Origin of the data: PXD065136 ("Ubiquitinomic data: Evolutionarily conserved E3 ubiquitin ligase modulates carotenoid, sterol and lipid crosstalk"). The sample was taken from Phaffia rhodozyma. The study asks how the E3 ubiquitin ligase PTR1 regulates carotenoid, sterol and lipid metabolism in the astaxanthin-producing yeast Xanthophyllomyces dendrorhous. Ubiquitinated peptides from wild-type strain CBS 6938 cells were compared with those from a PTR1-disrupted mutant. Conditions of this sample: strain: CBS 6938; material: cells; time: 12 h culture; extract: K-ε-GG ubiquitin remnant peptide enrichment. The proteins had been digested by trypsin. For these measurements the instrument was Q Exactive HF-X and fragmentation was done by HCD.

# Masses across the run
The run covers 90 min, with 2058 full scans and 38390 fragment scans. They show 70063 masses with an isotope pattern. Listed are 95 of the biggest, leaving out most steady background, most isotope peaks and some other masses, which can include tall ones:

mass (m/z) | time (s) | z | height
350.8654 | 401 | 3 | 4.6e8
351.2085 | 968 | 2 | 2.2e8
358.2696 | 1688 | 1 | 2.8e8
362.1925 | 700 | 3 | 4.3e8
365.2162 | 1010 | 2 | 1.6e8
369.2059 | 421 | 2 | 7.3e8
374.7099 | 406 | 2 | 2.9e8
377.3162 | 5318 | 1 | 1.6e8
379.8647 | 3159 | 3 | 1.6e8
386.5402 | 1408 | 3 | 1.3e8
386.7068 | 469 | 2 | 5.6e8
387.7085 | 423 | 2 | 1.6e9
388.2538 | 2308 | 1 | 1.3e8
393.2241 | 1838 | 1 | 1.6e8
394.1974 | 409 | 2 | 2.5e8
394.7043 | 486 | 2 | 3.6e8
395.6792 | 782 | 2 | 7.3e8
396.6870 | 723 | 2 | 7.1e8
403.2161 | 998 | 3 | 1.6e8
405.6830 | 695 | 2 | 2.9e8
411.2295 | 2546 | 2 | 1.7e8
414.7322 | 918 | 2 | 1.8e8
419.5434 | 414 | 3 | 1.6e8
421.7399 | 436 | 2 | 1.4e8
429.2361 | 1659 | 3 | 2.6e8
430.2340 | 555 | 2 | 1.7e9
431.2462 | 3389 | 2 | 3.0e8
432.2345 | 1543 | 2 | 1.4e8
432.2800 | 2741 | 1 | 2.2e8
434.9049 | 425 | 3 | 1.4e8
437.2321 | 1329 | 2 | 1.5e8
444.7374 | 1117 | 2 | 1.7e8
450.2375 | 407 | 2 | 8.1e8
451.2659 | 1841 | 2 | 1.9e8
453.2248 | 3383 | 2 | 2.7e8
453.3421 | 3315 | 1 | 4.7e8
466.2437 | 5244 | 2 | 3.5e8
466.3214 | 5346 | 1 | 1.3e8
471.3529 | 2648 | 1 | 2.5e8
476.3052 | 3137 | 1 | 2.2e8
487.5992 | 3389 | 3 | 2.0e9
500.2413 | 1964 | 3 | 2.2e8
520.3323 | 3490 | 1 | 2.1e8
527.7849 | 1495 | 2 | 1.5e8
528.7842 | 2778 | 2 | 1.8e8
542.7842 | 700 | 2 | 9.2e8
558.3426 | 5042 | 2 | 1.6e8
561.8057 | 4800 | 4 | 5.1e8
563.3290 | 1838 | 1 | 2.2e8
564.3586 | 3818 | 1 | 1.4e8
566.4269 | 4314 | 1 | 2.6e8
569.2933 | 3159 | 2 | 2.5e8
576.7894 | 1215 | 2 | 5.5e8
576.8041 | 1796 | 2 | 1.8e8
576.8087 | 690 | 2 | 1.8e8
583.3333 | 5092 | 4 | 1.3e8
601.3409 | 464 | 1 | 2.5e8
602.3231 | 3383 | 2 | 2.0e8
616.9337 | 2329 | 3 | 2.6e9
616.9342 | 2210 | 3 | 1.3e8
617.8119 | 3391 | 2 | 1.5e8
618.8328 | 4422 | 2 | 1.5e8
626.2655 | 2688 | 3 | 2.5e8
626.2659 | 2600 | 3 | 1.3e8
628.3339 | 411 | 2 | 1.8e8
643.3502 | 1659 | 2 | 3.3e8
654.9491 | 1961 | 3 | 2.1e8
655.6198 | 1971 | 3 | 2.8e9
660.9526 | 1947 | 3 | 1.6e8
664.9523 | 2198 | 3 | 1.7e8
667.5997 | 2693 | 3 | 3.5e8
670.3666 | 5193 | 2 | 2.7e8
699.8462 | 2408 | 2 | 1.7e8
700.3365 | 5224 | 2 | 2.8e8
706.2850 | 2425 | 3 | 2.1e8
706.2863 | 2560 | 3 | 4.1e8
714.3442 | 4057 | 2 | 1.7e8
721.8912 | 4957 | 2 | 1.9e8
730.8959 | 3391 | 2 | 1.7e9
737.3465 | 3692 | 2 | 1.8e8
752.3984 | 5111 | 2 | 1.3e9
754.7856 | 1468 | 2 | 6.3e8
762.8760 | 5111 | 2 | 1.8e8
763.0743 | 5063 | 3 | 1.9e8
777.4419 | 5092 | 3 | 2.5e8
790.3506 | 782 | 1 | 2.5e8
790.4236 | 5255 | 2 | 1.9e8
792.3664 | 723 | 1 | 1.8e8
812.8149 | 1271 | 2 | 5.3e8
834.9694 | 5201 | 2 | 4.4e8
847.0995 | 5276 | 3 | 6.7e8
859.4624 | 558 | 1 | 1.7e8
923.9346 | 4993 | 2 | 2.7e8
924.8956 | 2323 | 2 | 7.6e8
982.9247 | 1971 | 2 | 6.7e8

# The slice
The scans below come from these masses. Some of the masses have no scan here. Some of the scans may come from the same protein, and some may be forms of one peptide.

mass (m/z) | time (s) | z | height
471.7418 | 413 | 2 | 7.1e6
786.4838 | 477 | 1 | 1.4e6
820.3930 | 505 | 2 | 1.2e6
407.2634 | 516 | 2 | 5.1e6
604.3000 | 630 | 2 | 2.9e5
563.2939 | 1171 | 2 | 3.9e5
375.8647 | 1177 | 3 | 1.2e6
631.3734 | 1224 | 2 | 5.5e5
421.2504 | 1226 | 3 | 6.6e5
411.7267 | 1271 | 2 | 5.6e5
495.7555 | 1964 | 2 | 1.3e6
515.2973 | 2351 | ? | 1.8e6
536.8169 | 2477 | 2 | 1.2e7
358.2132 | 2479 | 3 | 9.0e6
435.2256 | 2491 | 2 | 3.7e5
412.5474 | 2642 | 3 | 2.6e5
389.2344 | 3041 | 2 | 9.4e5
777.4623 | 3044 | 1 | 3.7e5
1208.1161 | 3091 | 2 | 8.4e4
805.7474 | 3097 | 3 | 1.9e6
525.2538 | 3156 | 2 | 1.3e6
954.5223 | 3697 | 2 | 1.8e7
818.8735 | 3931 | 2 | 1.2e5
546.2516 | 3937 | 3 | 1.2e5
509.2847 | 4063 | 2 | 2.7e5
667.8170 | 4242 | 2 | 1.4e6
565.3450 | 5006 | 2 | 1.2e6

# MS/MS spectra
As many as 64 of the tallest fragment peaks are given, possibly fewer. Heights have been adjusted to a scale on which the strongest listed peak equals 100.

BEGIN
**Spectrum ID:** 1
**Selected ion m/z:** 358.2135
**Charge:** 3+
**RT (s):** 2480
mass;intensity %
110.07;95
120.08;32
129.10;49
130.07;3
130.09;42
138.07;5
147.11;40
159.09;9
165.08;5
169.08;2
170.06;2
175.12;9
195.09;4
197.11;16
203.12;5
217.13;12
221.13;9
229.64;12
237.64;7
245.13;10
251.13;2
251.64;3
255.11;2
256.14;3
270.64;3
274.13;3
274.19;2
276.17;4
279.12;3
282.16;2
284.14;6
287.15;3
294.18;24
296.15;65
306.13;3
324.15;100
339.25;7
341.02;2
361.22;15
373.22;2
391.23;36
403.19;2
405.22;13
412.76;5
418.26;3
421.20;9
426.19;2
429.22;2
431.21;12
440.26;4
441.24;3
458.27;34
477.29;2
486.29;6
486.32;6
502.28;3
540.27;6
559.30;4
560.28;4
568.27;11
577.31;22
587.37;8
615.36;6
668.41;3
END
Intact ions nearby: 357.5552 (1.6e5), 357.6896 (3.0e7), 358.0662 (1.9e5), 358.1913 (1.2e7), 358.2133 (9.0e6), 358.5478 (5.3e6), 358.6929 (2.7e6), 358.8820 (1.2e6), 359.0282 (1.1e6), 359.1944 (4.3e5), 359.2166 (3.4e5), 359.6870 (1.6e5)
Peptide: TFRPIPSVR
Confidence: 99%
Next best: none
Ions assigned:
* 458.27 = y4
* 120.08 = imm. F
* 361.22 = y3
* 405.22 = b3
* 229.64 = y4^2+
* 221.13 = a2
* 175.12 = y1
* 587.37 = a5
* 615.36 = b5
* 486.29 = y8^2+
* 203.12 = b3^2+
* 412.76 = y7^2+
* 440.26 = y4-H2O
* 502.28 = b4
* 251.64 = b4^2+
* 441.24 = y4-NH3
* 668.41 = y6
* 274.19 = y2
* 477.29 = y8-H2O^2+

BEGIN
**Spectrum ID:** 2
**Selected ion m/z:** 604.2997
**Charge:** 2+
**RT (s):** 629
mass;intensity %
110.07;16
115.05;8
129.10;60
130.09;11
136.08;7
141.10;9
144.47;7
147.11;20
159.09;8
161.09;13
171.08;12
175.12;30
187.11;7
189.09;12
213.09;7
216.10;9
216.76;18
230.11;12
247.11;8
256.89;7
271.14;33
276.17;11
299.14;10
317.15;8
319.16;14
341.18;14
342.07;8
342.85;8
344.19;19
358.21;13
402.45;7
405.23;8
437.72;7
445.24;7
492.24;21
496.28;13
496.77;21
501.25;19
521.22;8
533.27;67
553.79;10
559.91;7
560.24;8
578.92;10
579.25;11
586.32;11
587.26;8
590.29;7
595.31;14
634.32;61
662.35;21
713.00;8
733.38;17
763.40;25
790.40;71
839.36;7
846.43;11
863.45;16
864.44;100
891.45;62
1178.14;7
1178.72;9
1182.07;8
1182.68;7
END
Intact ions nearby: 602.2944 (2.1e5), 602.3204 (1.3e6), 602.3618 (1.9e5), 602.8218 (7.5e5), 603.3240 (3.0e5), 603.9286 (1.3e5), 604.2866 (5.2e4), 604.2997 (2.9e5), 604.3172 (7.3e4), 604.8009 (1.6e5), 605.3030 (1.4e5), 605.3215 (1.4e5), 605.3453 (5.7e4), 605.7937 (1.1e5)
Peptide: TSQTGVTPSSSR
Confidence: 99%
Next best: none
Ions assigned:
* 790.40 = y8
* 533.27 = y5
* 891.45 = y9
* 634.32 = y6
* 175.12 = y1
* 501.25 = y10-H2O^2+
* 733.38 = y7
* 161.09 = a2
* 189.09 = b2
* 171.08 = b2-H2O
* 299.14 = b3-H2O
* 317.15 = b3
* 437.72 = y9-NH3^2+

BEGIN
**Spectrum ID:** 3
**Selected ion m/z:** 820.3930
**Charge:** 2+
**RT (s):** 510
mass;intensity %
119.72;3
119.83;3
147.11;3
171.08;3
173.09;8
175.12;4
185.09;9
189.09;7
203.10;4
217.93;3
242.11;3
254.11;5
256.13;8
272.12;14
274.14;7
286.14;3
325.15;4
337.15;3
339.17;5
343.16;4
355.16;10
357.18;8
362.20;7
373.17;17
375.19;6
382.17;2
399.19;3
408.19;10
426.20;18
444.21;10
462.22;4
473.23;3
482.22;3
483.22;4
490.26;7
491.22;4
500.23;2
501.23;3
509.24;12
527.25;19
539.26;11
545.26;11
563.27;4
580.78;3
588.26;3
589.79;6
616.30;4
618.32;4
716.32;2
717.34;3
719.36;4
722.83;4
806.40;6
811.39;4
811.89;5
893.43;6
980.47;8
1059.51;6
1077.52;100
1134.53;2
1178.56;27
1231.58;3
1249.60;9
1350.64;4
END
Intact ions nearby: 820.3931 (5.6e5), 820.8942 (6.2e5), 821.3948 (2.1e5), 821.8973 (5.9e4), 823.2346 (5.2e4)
Peptide: STTTATPSSSTQQSQK
Confidence: 99%
Next best: none
Ions assigned:
* 1077.52 = y10
* 1178.56 = y11
* 373.17 = b4-H2O
* 272.12 = b3-H2O
* 545.26 = b6-H2O
* 539.26 = y10^2+
* 444.21 = b5-H2O
* 185.09 = int(PS)
* 1249.60 = y12
* 256.13 = int(TTA-H2O)
* 173.09 = int(TA)
* 980.47 = y9
* 357.18 = int(ATPS)
* 189.09 = b2
* 274.14 = int(TTA)
* 362.20 = y3
* 490.26 = y4
* 893.43 = y8
* 589.79 = y11^2+
* 1059.51 = y10-H2O
* 806.40 = y7
* 375.19 = int(TTTA)
* 811.89 = prec-H2O^2+ 13C
* 811.39 = prec-H2O^2+
* 203.10 = int(TT)
* 563.27 = b6
* 462.22 = b5
* 719.36 = y6
* 618.32 = y5
* 1350.64 = y13
* 616.30 = y12-H2O^2+
* 171.08 = b2-H2O
* 147.11 = y1
* 1231.58 = y12-H2O
* 482.22 = y9-NH3^2+
* 580.78 = y11-H2O^2+
* 473.23 = y4-NH3
* 588.26 = int(PSSSTQ)
* 286.14 = int(TPS)
* 717.34 = y14-H2O^2+

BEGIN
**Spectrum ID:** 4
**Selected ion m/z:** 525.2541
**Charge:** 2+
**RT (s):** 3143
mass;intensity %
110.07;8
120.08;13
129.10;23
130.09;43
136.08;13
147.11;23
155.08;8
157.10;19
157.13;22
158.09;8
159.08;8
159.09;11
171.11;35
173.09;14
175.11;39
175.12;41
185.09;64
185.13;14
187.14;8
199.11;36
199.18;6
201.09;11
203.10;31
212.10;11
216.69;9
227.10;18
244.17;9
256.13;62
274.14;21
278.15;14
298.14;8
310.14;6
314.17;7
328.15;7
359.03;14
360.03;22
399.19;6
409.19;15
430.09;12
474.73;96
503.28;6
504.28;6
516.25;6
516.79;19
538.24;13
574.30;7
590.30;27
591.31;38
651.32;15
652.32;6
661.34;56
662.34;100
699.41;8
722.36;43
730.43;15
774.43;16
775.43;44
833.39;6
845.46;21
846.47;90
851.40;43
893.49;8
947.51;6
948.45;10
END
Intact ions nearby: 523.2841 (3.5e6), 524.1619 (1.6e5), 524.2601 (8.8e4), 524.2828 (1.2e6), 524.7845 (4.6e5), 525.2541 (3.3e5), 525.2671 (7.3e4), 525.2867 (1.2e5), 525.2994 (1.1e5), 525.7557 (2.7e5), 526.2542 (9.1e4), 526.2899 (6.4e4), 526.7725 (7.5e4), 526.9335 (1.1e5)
Peptide: TPEAIEMMK
Confidence: 99%
Next best: none
Ions assigned:
* 474.73 = y8^2+
* 130.09 = y1-NH3
* 851.40 = y7
* 722.36 = y6
* 199.11 = b2
* 171.11 = a2
* 147.11 = y1
* 129.10 = y1-H2O
* 651.32 = y5
* 409.19 = y3
* 278.15 = y2
* 538.24 = y4
* 948.45 = y8
* 298.14 = int(PEA)
* 314.17 = int(EAI)
* 328.15 = b3
* 516.25 = prec-H2O^2+
* 833.39 = y7-H2O
* 310.14 = b3-H2O
* 399.19 = b4

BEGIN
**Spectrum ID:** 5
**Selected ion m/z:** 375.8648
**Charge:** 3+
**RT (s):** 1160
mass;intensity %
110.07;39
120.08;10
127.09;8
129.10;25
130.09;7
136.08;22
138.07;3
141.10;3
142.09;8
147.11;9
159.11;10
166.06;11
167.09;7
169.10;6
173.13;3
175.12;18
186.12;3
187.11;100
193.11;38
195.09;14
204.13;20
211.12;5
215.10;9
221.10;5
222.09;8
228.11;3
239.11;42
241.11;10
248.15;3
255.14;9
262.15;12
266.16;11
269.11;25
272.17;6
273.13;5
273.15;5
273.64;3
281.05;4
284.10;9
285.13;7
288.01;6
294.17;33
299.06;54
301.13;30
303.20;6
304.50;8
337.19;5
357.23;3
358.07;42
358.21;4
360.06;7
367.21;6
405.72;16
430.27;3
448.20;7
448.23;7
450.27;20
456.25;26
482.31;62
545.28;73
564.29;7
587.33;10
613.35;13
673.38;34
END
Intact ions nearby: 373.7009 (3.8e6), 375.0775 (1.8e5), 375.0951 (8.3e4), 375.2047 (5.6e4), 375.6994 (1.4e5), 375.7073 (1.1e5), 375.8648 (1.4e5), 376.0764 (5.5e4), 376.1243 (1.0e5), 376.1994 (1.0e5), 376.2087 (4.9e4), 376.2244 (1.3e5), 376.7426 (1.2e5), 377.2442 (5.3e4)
Peptide: DVTHKPWSR
Confidence: 99%
Next best: none
Ions assigned:
* 187.11 = a2
* 545.28 = y4
* 110.07 = imm. H
* 673.38 = y5
* 456.25 = y7^2+
* 175.12 = y1
* 405.72 = y6^2+
* 262.15 = y2
* 215.10 = b2
* 304.50 = y7^3+
* 448.23 = y3
* 367.21 = int(THK)
* 337.19 = y5^2+

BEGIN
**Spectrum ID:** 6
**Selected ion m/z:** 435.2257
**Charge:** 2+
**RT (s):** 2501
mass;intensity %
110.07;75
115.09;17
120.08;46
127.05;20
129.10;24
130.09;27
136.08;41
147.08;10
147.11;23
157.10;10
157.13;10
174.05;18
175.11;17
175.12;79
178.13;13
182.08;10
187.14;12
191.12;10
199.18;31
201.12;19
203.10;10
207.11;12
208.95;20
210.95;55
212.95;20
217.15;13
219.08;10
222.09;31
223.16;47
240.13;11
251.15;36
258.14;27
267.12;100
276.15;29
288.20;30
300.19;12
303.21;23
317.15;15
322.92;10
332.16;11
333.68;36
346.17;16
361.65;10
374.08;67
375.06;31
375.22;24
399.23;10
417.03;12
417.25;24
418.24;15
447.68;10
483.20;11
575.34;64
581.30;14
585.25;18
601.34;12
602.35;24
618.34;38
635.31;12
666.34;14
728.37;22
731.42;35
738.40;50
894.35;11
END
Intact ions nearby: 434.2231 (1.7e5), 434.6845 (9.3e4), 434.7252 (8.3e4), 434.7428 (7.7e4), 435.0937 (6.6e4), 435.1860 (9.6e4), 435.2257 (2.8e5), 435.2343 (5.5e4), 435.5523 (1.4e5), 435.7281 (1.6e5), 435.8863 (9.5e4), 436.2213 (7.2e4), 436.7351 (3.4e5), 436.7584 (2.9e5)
Peptide: MYSLVEK
Confidence: 99%
Next best: none
Ions assigned:
* 267.12 = a2
* 575.34 = y5
* 738.40 = y6
* 136.08 = imm. Y
* 276.15 = y2
* 130.09 = y1-NH3
* 258.14 = y2-H2O
* 375.22 = y3
* 129.10 = y1-H2O
* 147.11 = y1
* 300.19 = int(SLV)

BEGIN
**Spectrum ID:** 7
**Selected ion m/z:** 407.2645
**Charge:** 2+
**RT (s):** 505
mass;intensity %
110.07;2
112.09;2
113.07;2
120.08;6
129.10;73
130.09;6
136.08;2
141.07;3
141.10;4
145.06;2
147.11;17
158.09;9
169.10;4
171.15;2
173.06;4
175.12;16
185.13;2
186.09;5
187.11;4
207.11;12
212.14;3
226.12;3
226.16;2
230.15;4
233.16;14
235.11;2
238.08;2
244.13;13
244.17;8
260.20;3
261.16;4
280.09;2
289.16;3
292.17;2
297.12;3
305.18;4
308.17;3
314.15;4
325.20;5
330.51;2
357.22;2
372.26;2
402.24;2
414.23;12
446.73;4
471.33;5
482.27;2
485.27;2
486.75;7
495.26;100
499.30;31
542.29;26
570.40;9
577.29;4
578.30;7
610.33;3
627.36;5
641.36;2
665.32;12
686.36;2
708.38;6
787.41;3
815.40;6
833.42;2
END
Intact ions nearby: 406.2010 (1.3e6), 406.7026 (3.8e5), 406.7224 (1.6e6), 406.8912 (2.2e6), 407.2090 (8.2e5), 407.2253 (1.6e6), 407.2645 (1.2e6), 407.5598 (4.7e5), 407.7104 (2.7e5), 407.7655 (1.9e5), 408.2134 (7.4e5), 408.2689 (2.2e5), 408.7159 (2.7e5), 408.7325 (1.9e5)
Peptide: SGVVVKPK
Confidence: 90%
Next best: none
Ions assigned:
* 129.10 = y1-H2O
* 147.11 = y1
* 244.13 = b3
* 570.40 = y5
* 244.17 = y2
* 130.09 = y1-NH3
* 471.33 = y4
* 226.12 = b3-H2O
* 226.16 = y2-H2O
* 372.26 = y3
* 145.06 = b2

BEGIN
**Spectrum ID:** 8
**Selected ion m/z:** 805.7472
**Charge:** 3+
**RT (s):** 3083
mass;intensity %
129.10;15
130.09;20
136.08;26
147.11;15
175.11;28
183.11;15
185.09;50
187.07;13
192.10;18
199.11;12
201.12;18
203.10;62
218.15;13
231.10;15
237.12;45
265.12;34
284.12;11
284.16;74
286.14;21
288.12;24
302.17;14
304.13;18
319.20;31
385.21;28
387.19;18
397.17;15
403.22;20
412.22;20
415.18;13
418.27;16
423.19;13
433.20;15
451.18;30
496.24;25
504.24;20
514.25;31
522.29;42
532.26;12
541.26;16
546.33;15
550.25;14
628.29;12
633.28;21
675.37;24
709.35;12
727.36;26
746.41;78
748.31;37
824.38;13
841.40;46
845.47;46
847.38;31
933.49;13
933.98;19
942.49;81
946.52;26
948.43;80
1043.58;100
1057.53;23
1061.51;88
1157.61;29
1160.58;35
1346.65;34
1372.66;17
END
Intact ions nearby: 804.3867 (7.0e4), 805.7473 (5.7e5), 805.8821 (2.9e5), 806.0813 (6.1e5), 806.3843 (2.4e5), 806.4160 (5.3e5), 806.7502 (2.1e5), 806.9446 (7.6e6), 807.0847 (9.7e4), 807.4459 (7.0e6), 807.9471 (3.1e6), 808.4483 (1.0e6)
Peptide: TTVTEPADKESVNPTVAEQVTAK
Confidence: 99%
Next best: none
Ions assigned:
* 1043.58 = y10
* 942.49 = y18^2+
* 746.41 = y7
* 284.16 = b3-H2O
* 203.10 = b2
* 185.09 = b2-H2O
* 845.47 = y8
* 522.29 = y10^2+
* 319.20 = y3
* 514.25 = b5-H2O
* 1157.61 = y11
* 175.11 = a2
* 385.21 = b4-H2O
* 946.52 = y9
* 675.37 = y6
* 1057.53 = y20^2+
* 403.22 = b4
* 412.22 = int(PADK)
* 130.09 = y1-NH3
* 933.98 = y18-NH3^2+
* 201.12 = y2-NH3
* 1372.66 = b13
* 418.27 = y4
* 541.26 = int(PADKE)
* 129.10 = y1-H2O
* 147.11 = y1
* 546.33 = y5
* 231.10 = int(TE)
* 302.17 = b3
* 218.15 = y2
* 933.49 = y18-H2O^2+
* 187.07 = int(AD)
* 199.11 = int(PT)
* 628.29 = int(PADKES)
* 532.26 = b5
* 284.12 = int(PAD)

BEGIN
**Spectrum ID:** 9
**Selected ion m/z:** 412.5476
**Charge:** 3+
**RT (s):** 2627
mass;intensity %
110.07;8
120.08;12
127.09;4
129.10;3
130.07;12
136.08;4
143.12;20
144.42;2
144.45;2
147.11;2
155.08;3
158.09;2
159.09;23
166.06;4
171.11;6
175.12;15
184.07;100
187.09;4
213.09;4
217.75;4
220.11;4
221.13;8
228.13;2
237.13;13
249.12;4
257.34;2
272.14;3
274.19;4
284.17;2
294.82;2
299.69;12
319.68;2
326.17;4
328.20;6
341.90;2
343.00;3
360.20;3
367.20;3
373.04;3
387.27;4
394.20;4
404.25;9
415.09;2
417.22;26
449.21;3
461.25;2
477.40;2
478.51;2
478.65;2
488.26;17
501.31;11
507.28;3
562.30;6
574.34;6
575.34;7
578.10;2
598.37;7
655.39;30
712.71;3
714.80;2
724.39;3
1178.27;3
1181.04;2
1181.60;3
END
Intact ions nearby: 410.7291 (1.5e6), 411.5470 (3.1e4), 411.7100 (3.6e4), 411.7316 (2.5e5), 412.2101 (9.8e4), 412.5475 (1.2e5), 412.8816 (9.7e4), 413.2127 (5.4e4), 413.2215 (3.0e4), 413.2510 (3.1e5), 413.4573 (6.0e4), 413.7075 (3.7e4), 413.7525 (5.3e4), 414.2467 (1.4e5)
Peptide: VHPDLWAGANR
Confidence: 99%
Next best: none
Ions assigned:
* 417.22 = y4
* 159.09 = imm. W
* 488.26 = y5
* 175.12 = y1
* 237.13 = b2
* 110.07 = imm. H
* 562.30 = b5
* 326.17 = int(PDL)
* 360.20 = y3
* 272.14 = y2-NH3
* 449.21 = b4
* 158.09 = y1-NH3
Further peaks fit a co-eluting peptide: GLGPNLVR (2+), giving b2 171.11, b3 228.13, y2 274.19, y3 387.27, y4 501.31, y5 598.37, y6 655.39

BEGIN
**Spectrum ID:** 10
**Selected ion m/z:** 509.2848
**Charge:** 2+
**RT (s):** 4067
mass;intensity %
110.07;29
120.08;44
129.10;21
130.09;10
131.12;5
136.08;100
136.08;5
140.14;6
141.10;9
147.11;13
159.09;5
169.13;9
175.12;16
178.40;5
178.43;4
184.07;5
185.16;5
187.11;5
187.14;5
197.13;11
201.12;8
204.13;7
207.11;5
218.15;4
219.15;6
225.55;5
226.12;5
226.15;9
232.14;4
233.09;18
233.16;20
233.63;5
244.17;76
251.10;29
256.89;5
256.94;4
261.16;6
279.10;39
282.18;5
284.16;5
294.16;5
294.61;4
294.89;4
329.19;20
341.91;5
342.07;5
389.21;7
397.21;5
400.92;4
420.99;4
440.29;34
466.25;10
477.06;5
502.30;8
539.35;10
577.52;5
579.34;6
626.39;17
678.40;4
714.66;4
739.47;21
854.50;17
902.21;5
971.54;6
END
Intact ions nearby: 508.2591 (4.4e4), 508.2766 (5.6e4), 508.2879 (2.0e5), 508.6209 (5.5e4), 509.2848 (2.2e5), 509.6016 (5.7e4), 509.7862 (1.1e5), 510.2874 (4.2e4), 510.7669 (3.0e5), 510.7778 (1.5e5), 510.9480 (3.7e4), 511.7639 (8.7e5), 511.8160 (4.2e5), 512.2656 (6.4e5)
Peptide: YDLSVPVPK
Confidence: 99%
Next best: none
Ions assigned:
* 136.08 = imm. Y
* 244.17 = y2
* 279.10 = b2
* 440.29 = y4
* 251.10 = a2
* 739.47 = y7
* 129.10 = y1-H2O
* 854.50 = y8
* 626.39 = y6
* 147.11 = y1
* 197.13 = int(VP)
* 539.35 = y5
* 130.09 = y1-NH3
* 169.13 = int(VP-CO)
* 226.15 = y2-H2O
* 201.12 = int(LS)
* 284.16 = int(SVP)
* 187.11 = int(SV)

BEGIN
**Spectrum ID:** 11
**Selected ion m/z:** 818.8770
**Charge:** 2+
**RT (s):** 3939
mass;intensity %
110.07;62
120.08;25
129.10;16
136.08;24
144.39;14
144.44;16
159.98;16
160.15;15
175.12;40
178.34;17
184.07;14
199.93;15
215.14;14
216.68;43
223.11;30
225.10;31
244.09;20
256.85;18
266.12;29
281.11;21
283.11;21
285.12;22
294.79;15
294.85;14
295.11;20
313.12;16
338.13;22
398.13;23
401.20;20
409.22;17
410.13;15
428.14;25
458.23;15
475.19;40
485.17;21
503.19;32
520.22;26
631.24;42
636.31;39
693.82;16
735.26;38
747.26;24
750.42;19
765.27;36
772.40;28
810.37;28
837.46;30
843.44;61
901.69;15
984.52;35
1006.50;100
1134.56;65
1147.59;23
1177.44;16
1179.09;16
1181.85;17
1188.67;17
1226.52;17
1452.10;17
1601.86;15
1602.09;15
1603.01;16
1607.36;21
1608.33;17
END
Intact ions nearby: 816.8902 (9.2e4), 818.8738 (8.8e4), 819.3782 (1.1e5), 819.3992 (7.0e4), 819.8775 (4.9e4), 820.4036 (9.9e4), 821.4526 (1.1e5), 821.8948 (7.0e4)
Peptide: SYDHQYASLYFSR
Confidence: 99%
Next best: none
Ions assigned:
* 1006.50 = y8
* 1134.56 = y9
* 110.07 = imm. H
* 843.44 = y7
* 631.24 = b5
* 175.12 = y1
* 475.19 = a4
* 636.31 = y10^2+
* 503.19 = b4
* 223.11 = a2
* 266.12 = int(HQ)
* 810.37 = prec-NH3^2+
* 772.40 = y6
* 120.08 = imm. F
* 136.08 = imm. Y
* 338.13 = a3
* 409.22 = y3
* 693.82 = y11^2+

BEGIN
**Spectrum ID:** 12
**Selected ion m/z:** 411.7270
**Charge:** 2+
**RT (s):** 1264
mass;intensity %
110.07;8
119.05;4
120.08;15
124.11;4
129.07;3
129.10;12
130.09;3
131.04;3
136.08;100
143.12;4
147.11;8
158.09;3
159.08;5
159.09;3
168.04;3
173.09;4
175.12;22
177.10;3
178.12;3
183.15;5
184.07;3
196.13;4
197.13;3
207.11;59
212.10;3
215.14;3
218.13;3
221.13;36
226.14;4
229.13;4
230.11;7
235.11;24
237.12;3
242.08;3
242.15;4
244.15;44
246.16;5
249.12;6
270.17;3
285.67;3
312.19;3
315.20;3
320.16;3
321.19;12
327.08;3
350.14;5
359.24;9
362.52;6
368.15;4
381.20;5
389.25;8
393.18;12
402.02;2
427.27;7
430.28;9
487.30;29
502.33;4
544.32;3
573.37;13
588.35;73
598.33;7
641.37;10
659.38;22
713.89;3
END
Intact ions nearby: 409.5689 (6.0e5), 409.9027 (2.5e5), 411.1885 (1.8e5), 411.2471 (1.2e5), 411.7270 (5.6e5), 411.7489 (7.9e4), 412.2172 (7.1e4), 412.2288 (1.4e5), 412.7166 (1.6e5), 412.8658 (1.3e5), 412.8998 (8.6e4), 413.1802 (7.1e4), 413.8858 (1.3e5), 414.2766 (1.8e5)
Peptide: YATGAIAR
Confidence: 99%
Next best: none
Ions assigned:
* 136.08 = imm. Y
* 588.35 = y6
* 207.11 = a2
* 244.15 = y5^2+
* 487.30 = y5
* 235.11 = b2
* 175.12 = y1
* 659.38 = y7
* 393.18 = b4
* 321.19 = y7-H2O^2+
* 641.37 = y7-H2O
* 359.24 = y3
* 430.28 = y4
* 230.11 = int(ATG)
* 246.16 = y2
* 159.08 = int(TG)
* 242.15 = int(GAI)
* 229.13 = y2-NH3
* 173.09 = int(AT)
* 158.09 = y1-NH3
* 285.67 = y6-H2O^2+
* 129.07 = int(GA)
* 212.10 = int(ATG-H2O)

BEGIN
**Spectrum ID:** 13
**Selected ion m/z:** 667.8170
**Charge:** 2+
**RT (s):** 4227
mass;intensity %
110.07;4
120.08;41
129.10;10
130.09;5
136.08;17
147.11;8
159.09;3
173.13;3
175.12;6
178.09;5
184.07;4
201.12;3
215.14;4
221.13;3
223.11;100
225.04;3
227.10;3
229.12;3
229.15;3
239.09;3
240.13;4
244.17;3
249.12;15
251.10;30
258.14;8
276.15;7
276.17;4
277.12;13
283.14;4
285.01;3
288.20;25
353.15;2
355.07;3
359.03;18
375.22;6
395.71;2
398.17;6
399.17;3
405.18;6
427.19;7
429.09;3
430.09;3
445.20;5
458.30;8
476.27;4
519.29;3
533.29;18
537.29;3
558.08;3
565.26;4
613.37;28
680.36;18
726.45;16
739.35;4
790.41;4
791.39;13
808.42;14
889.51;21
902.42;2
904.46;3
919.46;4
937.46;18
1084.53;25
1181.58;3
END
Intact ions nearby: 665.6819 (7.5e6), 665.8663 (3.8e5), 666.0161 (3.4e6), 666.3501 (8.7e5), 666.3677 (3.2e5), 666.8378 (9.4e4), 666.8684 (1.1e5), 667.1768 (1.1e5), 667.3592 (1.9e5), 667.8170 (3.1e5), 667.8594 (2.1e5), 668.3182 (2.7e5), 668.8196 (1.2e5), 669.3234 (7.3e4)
Peptide: SYFEQFGTVEK
Confidence: 99%
Next best: none
Ions assigned:
* 223.11 = a2
* 120.08 = imm. F
* 251.10 = b2
* 1084.53 = y9
* 533.29 = y5
* 680.36 = y6
* 937.46 = y8
* 136.08 = imm. Y
* 249.12 = int(FE-CO)
* 808.42 = y7
* 791.39 = y7-NH3
* 277.12 = int(FE)
* 129.10 = y1-H2O
* 258.14 = y2-H2O
* 147.11 = y1
* 276.15 = y2
* 398.17 = b3
* 375.22 = y3
* 405.18 = int(FEQ)
* 130.09 = y1-NH3
* 919.46 = y8-H2O
* 790.41 = y7-H2O
* 476.27 = y4
* 173.13 = int(TV-CO)
* 229.12 = int(VE)
* 201.12 = int(TV)
* 395.71 = y7-H2O^2+

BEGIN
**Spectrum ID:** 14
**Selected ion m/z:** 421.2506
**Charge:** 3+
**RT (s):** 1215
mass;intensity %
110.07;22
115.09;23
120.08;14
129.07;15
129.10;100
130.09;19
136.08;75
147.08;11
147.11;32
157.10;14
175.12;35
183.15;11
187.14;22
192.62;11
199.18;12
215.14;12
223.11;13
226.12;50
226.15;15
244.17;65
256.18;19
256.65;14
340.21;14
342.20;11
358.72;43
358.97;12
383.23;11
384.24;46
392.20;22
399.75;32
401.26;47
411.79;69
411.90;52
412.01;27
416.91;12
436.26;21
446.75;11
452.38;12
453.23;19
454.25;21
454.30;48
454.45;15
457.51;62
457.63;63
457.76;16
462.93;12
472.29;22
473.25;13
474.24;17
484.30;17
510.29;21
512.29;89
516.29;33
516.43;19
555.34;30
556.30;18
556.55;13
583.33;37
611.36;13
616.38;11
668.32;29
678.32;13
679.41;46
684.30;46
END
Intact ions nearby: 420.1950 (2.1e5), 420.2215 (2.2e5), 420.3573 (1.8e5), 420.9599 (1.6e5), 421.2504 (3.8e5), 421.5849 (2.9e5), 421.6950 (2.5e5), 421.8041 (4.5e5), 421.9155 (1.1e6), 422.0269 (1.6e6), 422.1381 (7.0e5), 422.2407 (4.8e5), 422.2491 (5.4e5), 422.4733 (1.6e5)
Peptide: RVQQAPQPLPK
Confidence: 99%
Next best: none
Ions assigned:
* 129.10 = y1-H2O
* 512.29 = b4
* 244.17 = y2
* 454.30 = y4
* 679.41 = y6
* 384.24 = b3
* 583.33 = b5
* 147.11 = y1
* 555.34 = a5
* 436.26 = int(PQPL)
* 256.18 = b2
* 130.09 = y1-NH3
* 484.30 = a4
* 226.15 = y2-H2O
* 120.08 = b2-NH3^2+
* 256.65 = b4^2+
* 340.21 = y6^2+
* 192.62 = b3^2+

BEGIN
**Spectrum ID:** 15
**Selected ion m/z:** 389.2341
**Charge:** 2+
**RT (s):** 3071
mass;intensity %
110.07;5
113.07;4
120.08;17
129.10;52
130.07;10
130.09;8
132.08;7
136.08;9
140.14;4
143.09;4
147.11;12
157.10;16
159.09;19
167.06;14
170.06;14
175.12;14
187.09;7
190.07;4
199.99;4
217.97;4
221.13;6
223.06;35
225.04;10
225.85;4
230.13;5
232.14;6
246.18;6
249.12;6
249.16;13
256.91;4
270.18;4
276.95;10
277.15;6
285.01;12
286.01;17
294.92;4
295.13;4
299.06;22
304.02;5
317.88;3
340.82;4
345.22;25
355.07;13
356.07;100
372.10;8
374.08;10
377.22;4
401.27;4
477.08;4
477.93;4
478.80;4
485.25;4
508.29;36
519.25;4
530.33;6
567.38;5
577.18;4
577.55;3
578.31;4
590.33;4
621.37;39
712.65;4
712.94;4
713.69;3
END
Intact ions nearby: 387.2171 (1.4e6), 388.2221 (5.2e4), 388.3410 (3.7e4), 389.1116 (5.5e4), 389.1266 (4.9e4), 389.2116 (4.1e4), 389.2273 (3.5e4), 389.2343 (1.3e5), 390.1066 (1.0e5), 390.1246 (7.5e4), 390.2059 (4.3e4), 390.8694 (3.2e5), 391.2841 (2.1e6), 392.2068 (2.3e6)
Peptide: GVLYLGR
Confidence: 98%
Next best: none
Ions assigned:
* 129.10 = a2
* 621.37 = y5
* 508.29 = y4
* 345.22 = y3
* 157.10 = b2
* 175.12 = y1
* 136.08 = imm. Y
* 232.14 = y2
* 270.18 = b3

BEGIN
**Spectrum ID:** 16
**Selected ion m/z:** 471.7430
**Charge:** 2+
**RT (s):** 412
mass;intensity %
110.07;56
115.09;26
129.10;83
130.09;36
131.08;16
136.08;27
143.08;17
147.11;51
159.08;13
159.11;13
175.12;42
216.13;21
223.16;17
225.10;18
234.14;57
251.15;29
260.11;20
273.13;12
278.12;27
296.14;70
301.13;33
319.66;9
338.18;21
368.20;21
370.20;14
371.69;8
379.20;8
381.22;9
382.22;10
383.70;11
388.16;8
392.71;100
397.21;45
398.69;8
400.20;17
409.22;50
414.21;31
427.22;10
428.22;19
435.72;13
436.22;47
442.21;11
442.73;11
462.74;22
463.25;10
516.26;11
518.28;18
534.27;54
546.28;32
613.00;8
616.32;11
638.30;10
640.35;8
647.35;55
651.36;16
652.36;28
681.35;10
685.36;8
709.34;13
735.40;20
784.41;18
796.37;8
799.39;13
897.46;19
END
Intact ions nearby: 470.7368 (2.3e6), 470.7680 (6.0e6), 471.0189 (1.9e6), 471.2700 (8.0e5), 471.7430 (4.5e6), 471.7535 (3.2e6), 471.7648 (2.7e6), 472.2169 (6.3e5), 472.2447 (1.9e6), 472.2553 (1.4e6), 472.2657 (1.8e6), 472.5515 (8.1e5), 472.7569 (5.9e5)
Peptide: ASHIHYSK
Confidence: 99%
Next best: none
Ions assigned:
* 392.71 = y6^2+
* 129.10 = y1-H2O
* 296.14 = b3
* 234.14 = y2
* 110.07 = imm. H
* 647.35 = y5
* 534.27 = y4
* 147.11 = y1
* 409.22 = b4
* 436.22 = y7^2+
* 397.21 = y3
* 130.09 = y1-NH3
* 301.13 = int(HY)
* 546.28 = b5
* 414.21 = int(IHY)
* 251.15 = int(HI)
* 278.12 = b3-H2O
* 136.08 = imm. Y
* 462.74 = prec-H2O^2+
* 338.18 = int(SHI)
* 216.13 = y2-H2O
* 784.41 = y6
* 518.28 = a5
* 225.10 = int(SH)
* 223.16 = int(HI-CO)
* 131.08 = a2
* 709.34 = b6
* 159.08 = b2
* 273.13 = int(HY-CO)
* 383.70 = y6-H2O^2+
* 516.26 = y4-H2O
* 427.22 = y7-H2O^2+
* 681.35 = a6
* 381.22 = a4
* 388.16 = int(HYS)
* 796.37 = b7
* 398.69 = b7^2+
* 379.20 = y3-H2O

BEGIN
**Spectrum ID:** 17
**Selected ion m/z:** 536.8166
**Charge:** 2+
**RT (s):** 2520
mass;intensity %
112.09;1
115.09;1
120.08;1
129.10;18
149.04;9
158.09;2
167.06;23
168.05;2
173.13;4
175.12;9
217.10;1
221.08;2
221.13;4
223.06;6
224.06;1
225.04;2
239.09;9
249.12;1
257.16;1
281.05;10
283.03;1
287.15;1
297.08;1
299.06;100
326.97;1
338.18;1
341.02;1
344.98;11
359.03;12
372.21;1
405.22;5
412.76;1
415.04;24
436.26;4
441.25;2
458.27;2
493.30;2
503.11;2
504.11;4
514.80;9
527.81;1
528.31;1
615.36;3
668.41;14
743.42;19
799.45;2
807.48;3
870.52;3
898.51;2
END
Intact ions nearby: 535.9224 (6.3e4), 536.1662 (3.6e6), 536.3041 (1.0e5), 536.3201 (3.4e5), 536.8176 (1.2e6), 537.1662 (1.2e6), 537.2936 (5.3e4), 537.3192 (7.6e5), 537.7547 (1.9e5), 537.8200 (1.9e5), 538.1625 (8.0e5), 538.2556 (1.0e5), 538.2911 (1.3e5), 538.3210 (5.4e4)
Same neutral mass as scan 1, at another charge. Shared peaks include scan 1's b3, b5, y1, y4, y6 and y7^2+.
Peptide: TFRPIPSVR
Confidence: 99%
Next best: none
Ions assigned:
* 668.41 = y6
* 175.12 = y1
* 405.22 = b3
* 221.13 = a2
* 870.52 = a8
* 615.36 = b5
* 807.48 = y7-NH3
* 799.45 = b7
* 898.51 = b8
* 458.27 = y4
* 441.25 = y4-NH3
* 158.09 = y1-NH3
* 528.31 = prec-NH3^2+
* 249.12 = b2
* 120.08 = imm. F
* 112.09 = imm. R-NH3
* 412.76 = y7^2+
* 527.81 = prec-H2O^2+
* 257.16 = y2-NH3

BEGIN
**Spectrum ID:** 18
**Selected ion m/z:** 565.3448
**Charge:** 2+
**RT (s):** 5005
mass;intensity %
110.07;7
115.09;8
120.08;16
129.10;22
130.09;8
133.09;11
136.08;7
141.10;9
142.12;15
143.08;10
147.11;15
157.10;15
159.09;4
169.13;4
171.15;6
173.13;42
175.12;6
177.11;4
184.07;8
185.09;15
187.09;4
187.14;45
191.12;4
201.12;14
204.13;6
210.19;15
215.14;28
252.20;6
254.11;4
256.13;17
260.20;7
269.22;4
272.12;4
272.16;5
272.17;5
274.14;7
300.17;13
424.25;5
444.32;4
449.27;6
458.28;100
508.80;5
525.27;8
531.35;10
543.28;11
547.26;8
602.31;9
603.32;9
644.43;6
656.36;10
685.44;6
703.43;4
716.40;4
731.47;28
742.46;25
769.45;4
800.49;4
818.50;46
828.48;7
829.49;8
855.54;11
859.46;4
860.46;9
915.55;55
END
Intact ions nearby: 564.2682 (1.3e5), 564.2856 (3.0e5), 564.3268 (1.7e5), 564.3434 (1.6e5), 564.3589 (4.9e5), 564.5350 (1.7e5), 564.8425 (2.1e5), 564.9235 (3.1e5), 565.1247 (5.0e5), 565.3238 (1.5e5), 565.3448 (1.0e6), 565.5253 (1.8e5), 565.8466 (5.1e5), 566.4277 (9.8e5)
Peptide: ITPSSLSAILK
Confidence: 99%
Next best: none
Ions assigned:
* 458.28 = y9^2+
* 915.55 = y9
* 818.50 = y8
* 187.14 = a2
* 173.13 = int(SL-CO)
* 215.14 = b2
* 731.47 = y7
* 129.10 = y1-H2O
* 147.11 = y1
* 185.09 = int(PS)
* 157.10 = int(PS-CO)
* 201.12 = int(SL)
* 543.28 = int(PSSLSA)
* 531.35 = y5
* 130.09 = y1-NH3
* 260.20 = y2
* 449.27 = y9-H2O^2+
* 644.43 = y6
* 508.80 = y10^2+
* 272.16 = int(LSA)
* 272.12 = int(PSS)
* 444.32 = y4
* 800.49 = y8-H2O
* 254.11 = int(PSS-H2O)

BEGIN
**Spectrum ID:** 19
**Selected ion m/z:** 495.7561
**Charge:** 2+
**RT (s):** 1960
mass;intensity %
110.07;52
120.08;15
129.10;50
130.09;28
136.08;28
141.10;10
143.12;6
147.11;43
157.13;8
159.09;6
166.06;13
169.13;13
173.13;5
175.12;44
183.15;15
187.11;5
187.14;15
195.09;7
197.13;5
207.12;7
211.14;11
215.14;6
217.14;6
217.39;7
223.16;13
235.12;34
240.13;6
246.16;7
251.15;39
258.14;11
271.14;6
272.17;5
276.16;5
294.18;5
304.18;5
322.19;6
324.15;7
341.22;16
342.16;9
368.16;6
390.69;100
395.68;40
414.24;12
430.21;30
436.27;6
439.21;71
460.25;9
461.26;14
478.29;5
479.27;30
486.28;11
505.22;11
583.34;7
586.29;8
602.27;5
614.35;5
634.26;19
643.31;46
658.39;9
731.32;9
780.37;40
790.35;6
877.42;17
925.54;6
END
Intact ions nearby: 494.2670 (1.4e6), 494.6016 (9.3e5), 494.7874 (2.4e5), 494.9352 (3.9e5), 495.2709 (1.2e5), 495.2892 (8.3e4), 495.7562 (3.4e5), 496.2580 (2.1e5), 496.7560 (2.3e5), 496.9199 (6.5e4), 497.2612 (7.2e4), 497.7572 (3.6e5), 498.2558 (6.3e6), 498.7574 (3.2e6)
Peptide: IPHGFYEK
Confidence: 99%
Next best: none
Ions assigned:
* 390.69 = y6^2+
* 110.07 = imm. H
* 129.10 = y1-H2O
* 643.31 = y5
* 147.11 = y1
* 780.37 = y6
* 235.12 = int(PH)
* 430.21 = y7-H2O^2+
* 136.08 = imm. Y
* 130.09 = y1-NH3
* 877.42 = y7
* 120.08 = imm. F
* 183.15 = a2
* 505.22 = int(HGFY)
* 258.14 = y2-H2O
* 211.14 = b2
* 731.32 = int(PHGFYE)
* 342.16 = int(HGF)
* 586.29 = y4
* 195.09 = int(HG)
* 207.12 = int(PH-CO)
* 368.16 = int(GFY)
* 276.16 = y2
* 602.27 = int(PHGFY)

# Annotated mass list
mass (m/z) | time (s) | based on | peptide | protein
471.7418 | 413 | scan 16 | ASHIHYSK | D-lactate dehydrogenase (A0A0F7STB0)
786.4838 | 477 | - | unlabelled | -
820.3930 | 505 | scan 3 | STTTATPSSSTQQSQK | Rna-binding domain-containing protein (A0A0F7SV80)
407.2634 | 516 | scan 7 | SGVVVKPK | D-lactate dehydrogenase (A0A0F7STB0)
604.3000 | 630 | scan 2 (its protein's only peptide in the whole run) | TSQTGVTPSSSR | Uncharacterized protein (A0A0F7SLT7) (rests on one peptide)
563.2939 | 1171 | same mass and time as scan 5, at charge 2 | DVTHKPWSR | Rna-binding domain-containing protein (A0A0F7SV80)
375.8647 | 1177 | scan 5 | DVTHKPWSR | Rna-binding domain-containing protein (A0A0F7SV80)
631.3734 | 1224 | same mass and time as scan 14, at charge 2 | RVQQAPQPLPK | Rna-binding domain-containing protein (A0A0F7SV80)
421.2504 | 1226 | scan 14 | RVQQAPQPLPK | Rna-binding domain-containing protein (A0A0F7SV80)
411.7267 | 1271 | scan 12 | YATGAIAR | D-lactate dehydrogenase (A0A0F7STB0)
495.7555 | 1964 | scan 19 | IPHGFYEK | Rna-binding domain-containing protein (A0A0F7SV80)
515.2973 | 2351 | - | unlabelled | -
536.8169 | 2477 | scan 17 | TFRPIPSVR | Rna-binding domain-containing protein (A0A0F7SV80)
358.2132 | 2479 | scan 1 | TFRPIPSVR | Rna-binding domain-containing protein (A0A0F7SV80)
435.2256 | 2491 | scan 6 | MYSLVEK | D-lactate dehydrogenase (A0A0F7STB0)
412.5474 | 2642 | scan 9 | VHPDLWAGANR | Rna-binding domain-containing protein (A0A0F7SV80)
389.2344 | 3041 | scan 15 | GVLYLGR | Rna-binding domain-containing protein (A0A0F7SV80)
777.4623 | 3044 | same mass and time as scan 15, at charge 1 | GVLYLGR | Rna-binding domain-containing protein (A0A0F7SV80)
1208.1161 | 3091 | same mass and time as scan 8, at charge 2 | TTVTEPADKESVNPTVAEQVTAK | Rna-binding domain-containing protein (A0A0F7SV80)
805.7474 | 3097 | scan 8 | TTVTEPADKESVNPTVAEQVTAK | Rna-binding domain-containing protein (A0A0F7SV80)
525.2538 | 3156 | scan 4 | TPEAIEMMK | D-lactate dehydrogenase (A0A0F7STB0)
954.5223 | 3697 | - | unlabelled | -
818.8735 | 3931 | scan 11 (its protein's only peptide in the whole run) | SYDHQYASLYFSR | DNA-directed DNA polymerase (A0A0F7SRH3) (rests on one peptide)
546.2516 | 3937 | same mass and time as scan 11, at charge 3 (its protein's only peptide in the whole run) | SYDHQYASLYFSR | DNA-directed DNA polymerase (A0A0F7SRH3) (rests on one peptide)
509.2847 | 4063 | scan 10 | YDLSVPVPK | D-lactate dehydrogenase (A0A0F7STB0)
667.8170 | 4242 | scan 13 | SYFEQFGTVEK | Rna-binding domain-containing protein (A0A0F7SV80)
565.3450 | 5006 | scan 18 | ITPSSLSAILK | D-lactate dehydrogenase (A0A0F7STB0)

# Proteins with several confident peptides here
- Scans 1, 3, 5, 8, 9, 13, 14, 15, 17 and 19: 9 peptides of Rna-binding domain-containing protein (A0A0F7SV80, Phaffia rhodozyma). These scans cover residues 13-35, 40-59, 66-81, 175-189, 193-203 and 256-275 of its 327 residues.
- Scans 4, 6, 7, 10, 12, 16 and 18: 7 peptides of D-lactate dehydrogenase (A0A0F7STB0, Phaffia rhodozyma). These scans cover residues 34-44, 84-91, 310-317, 392-407 and 485-501 of its 521 residues.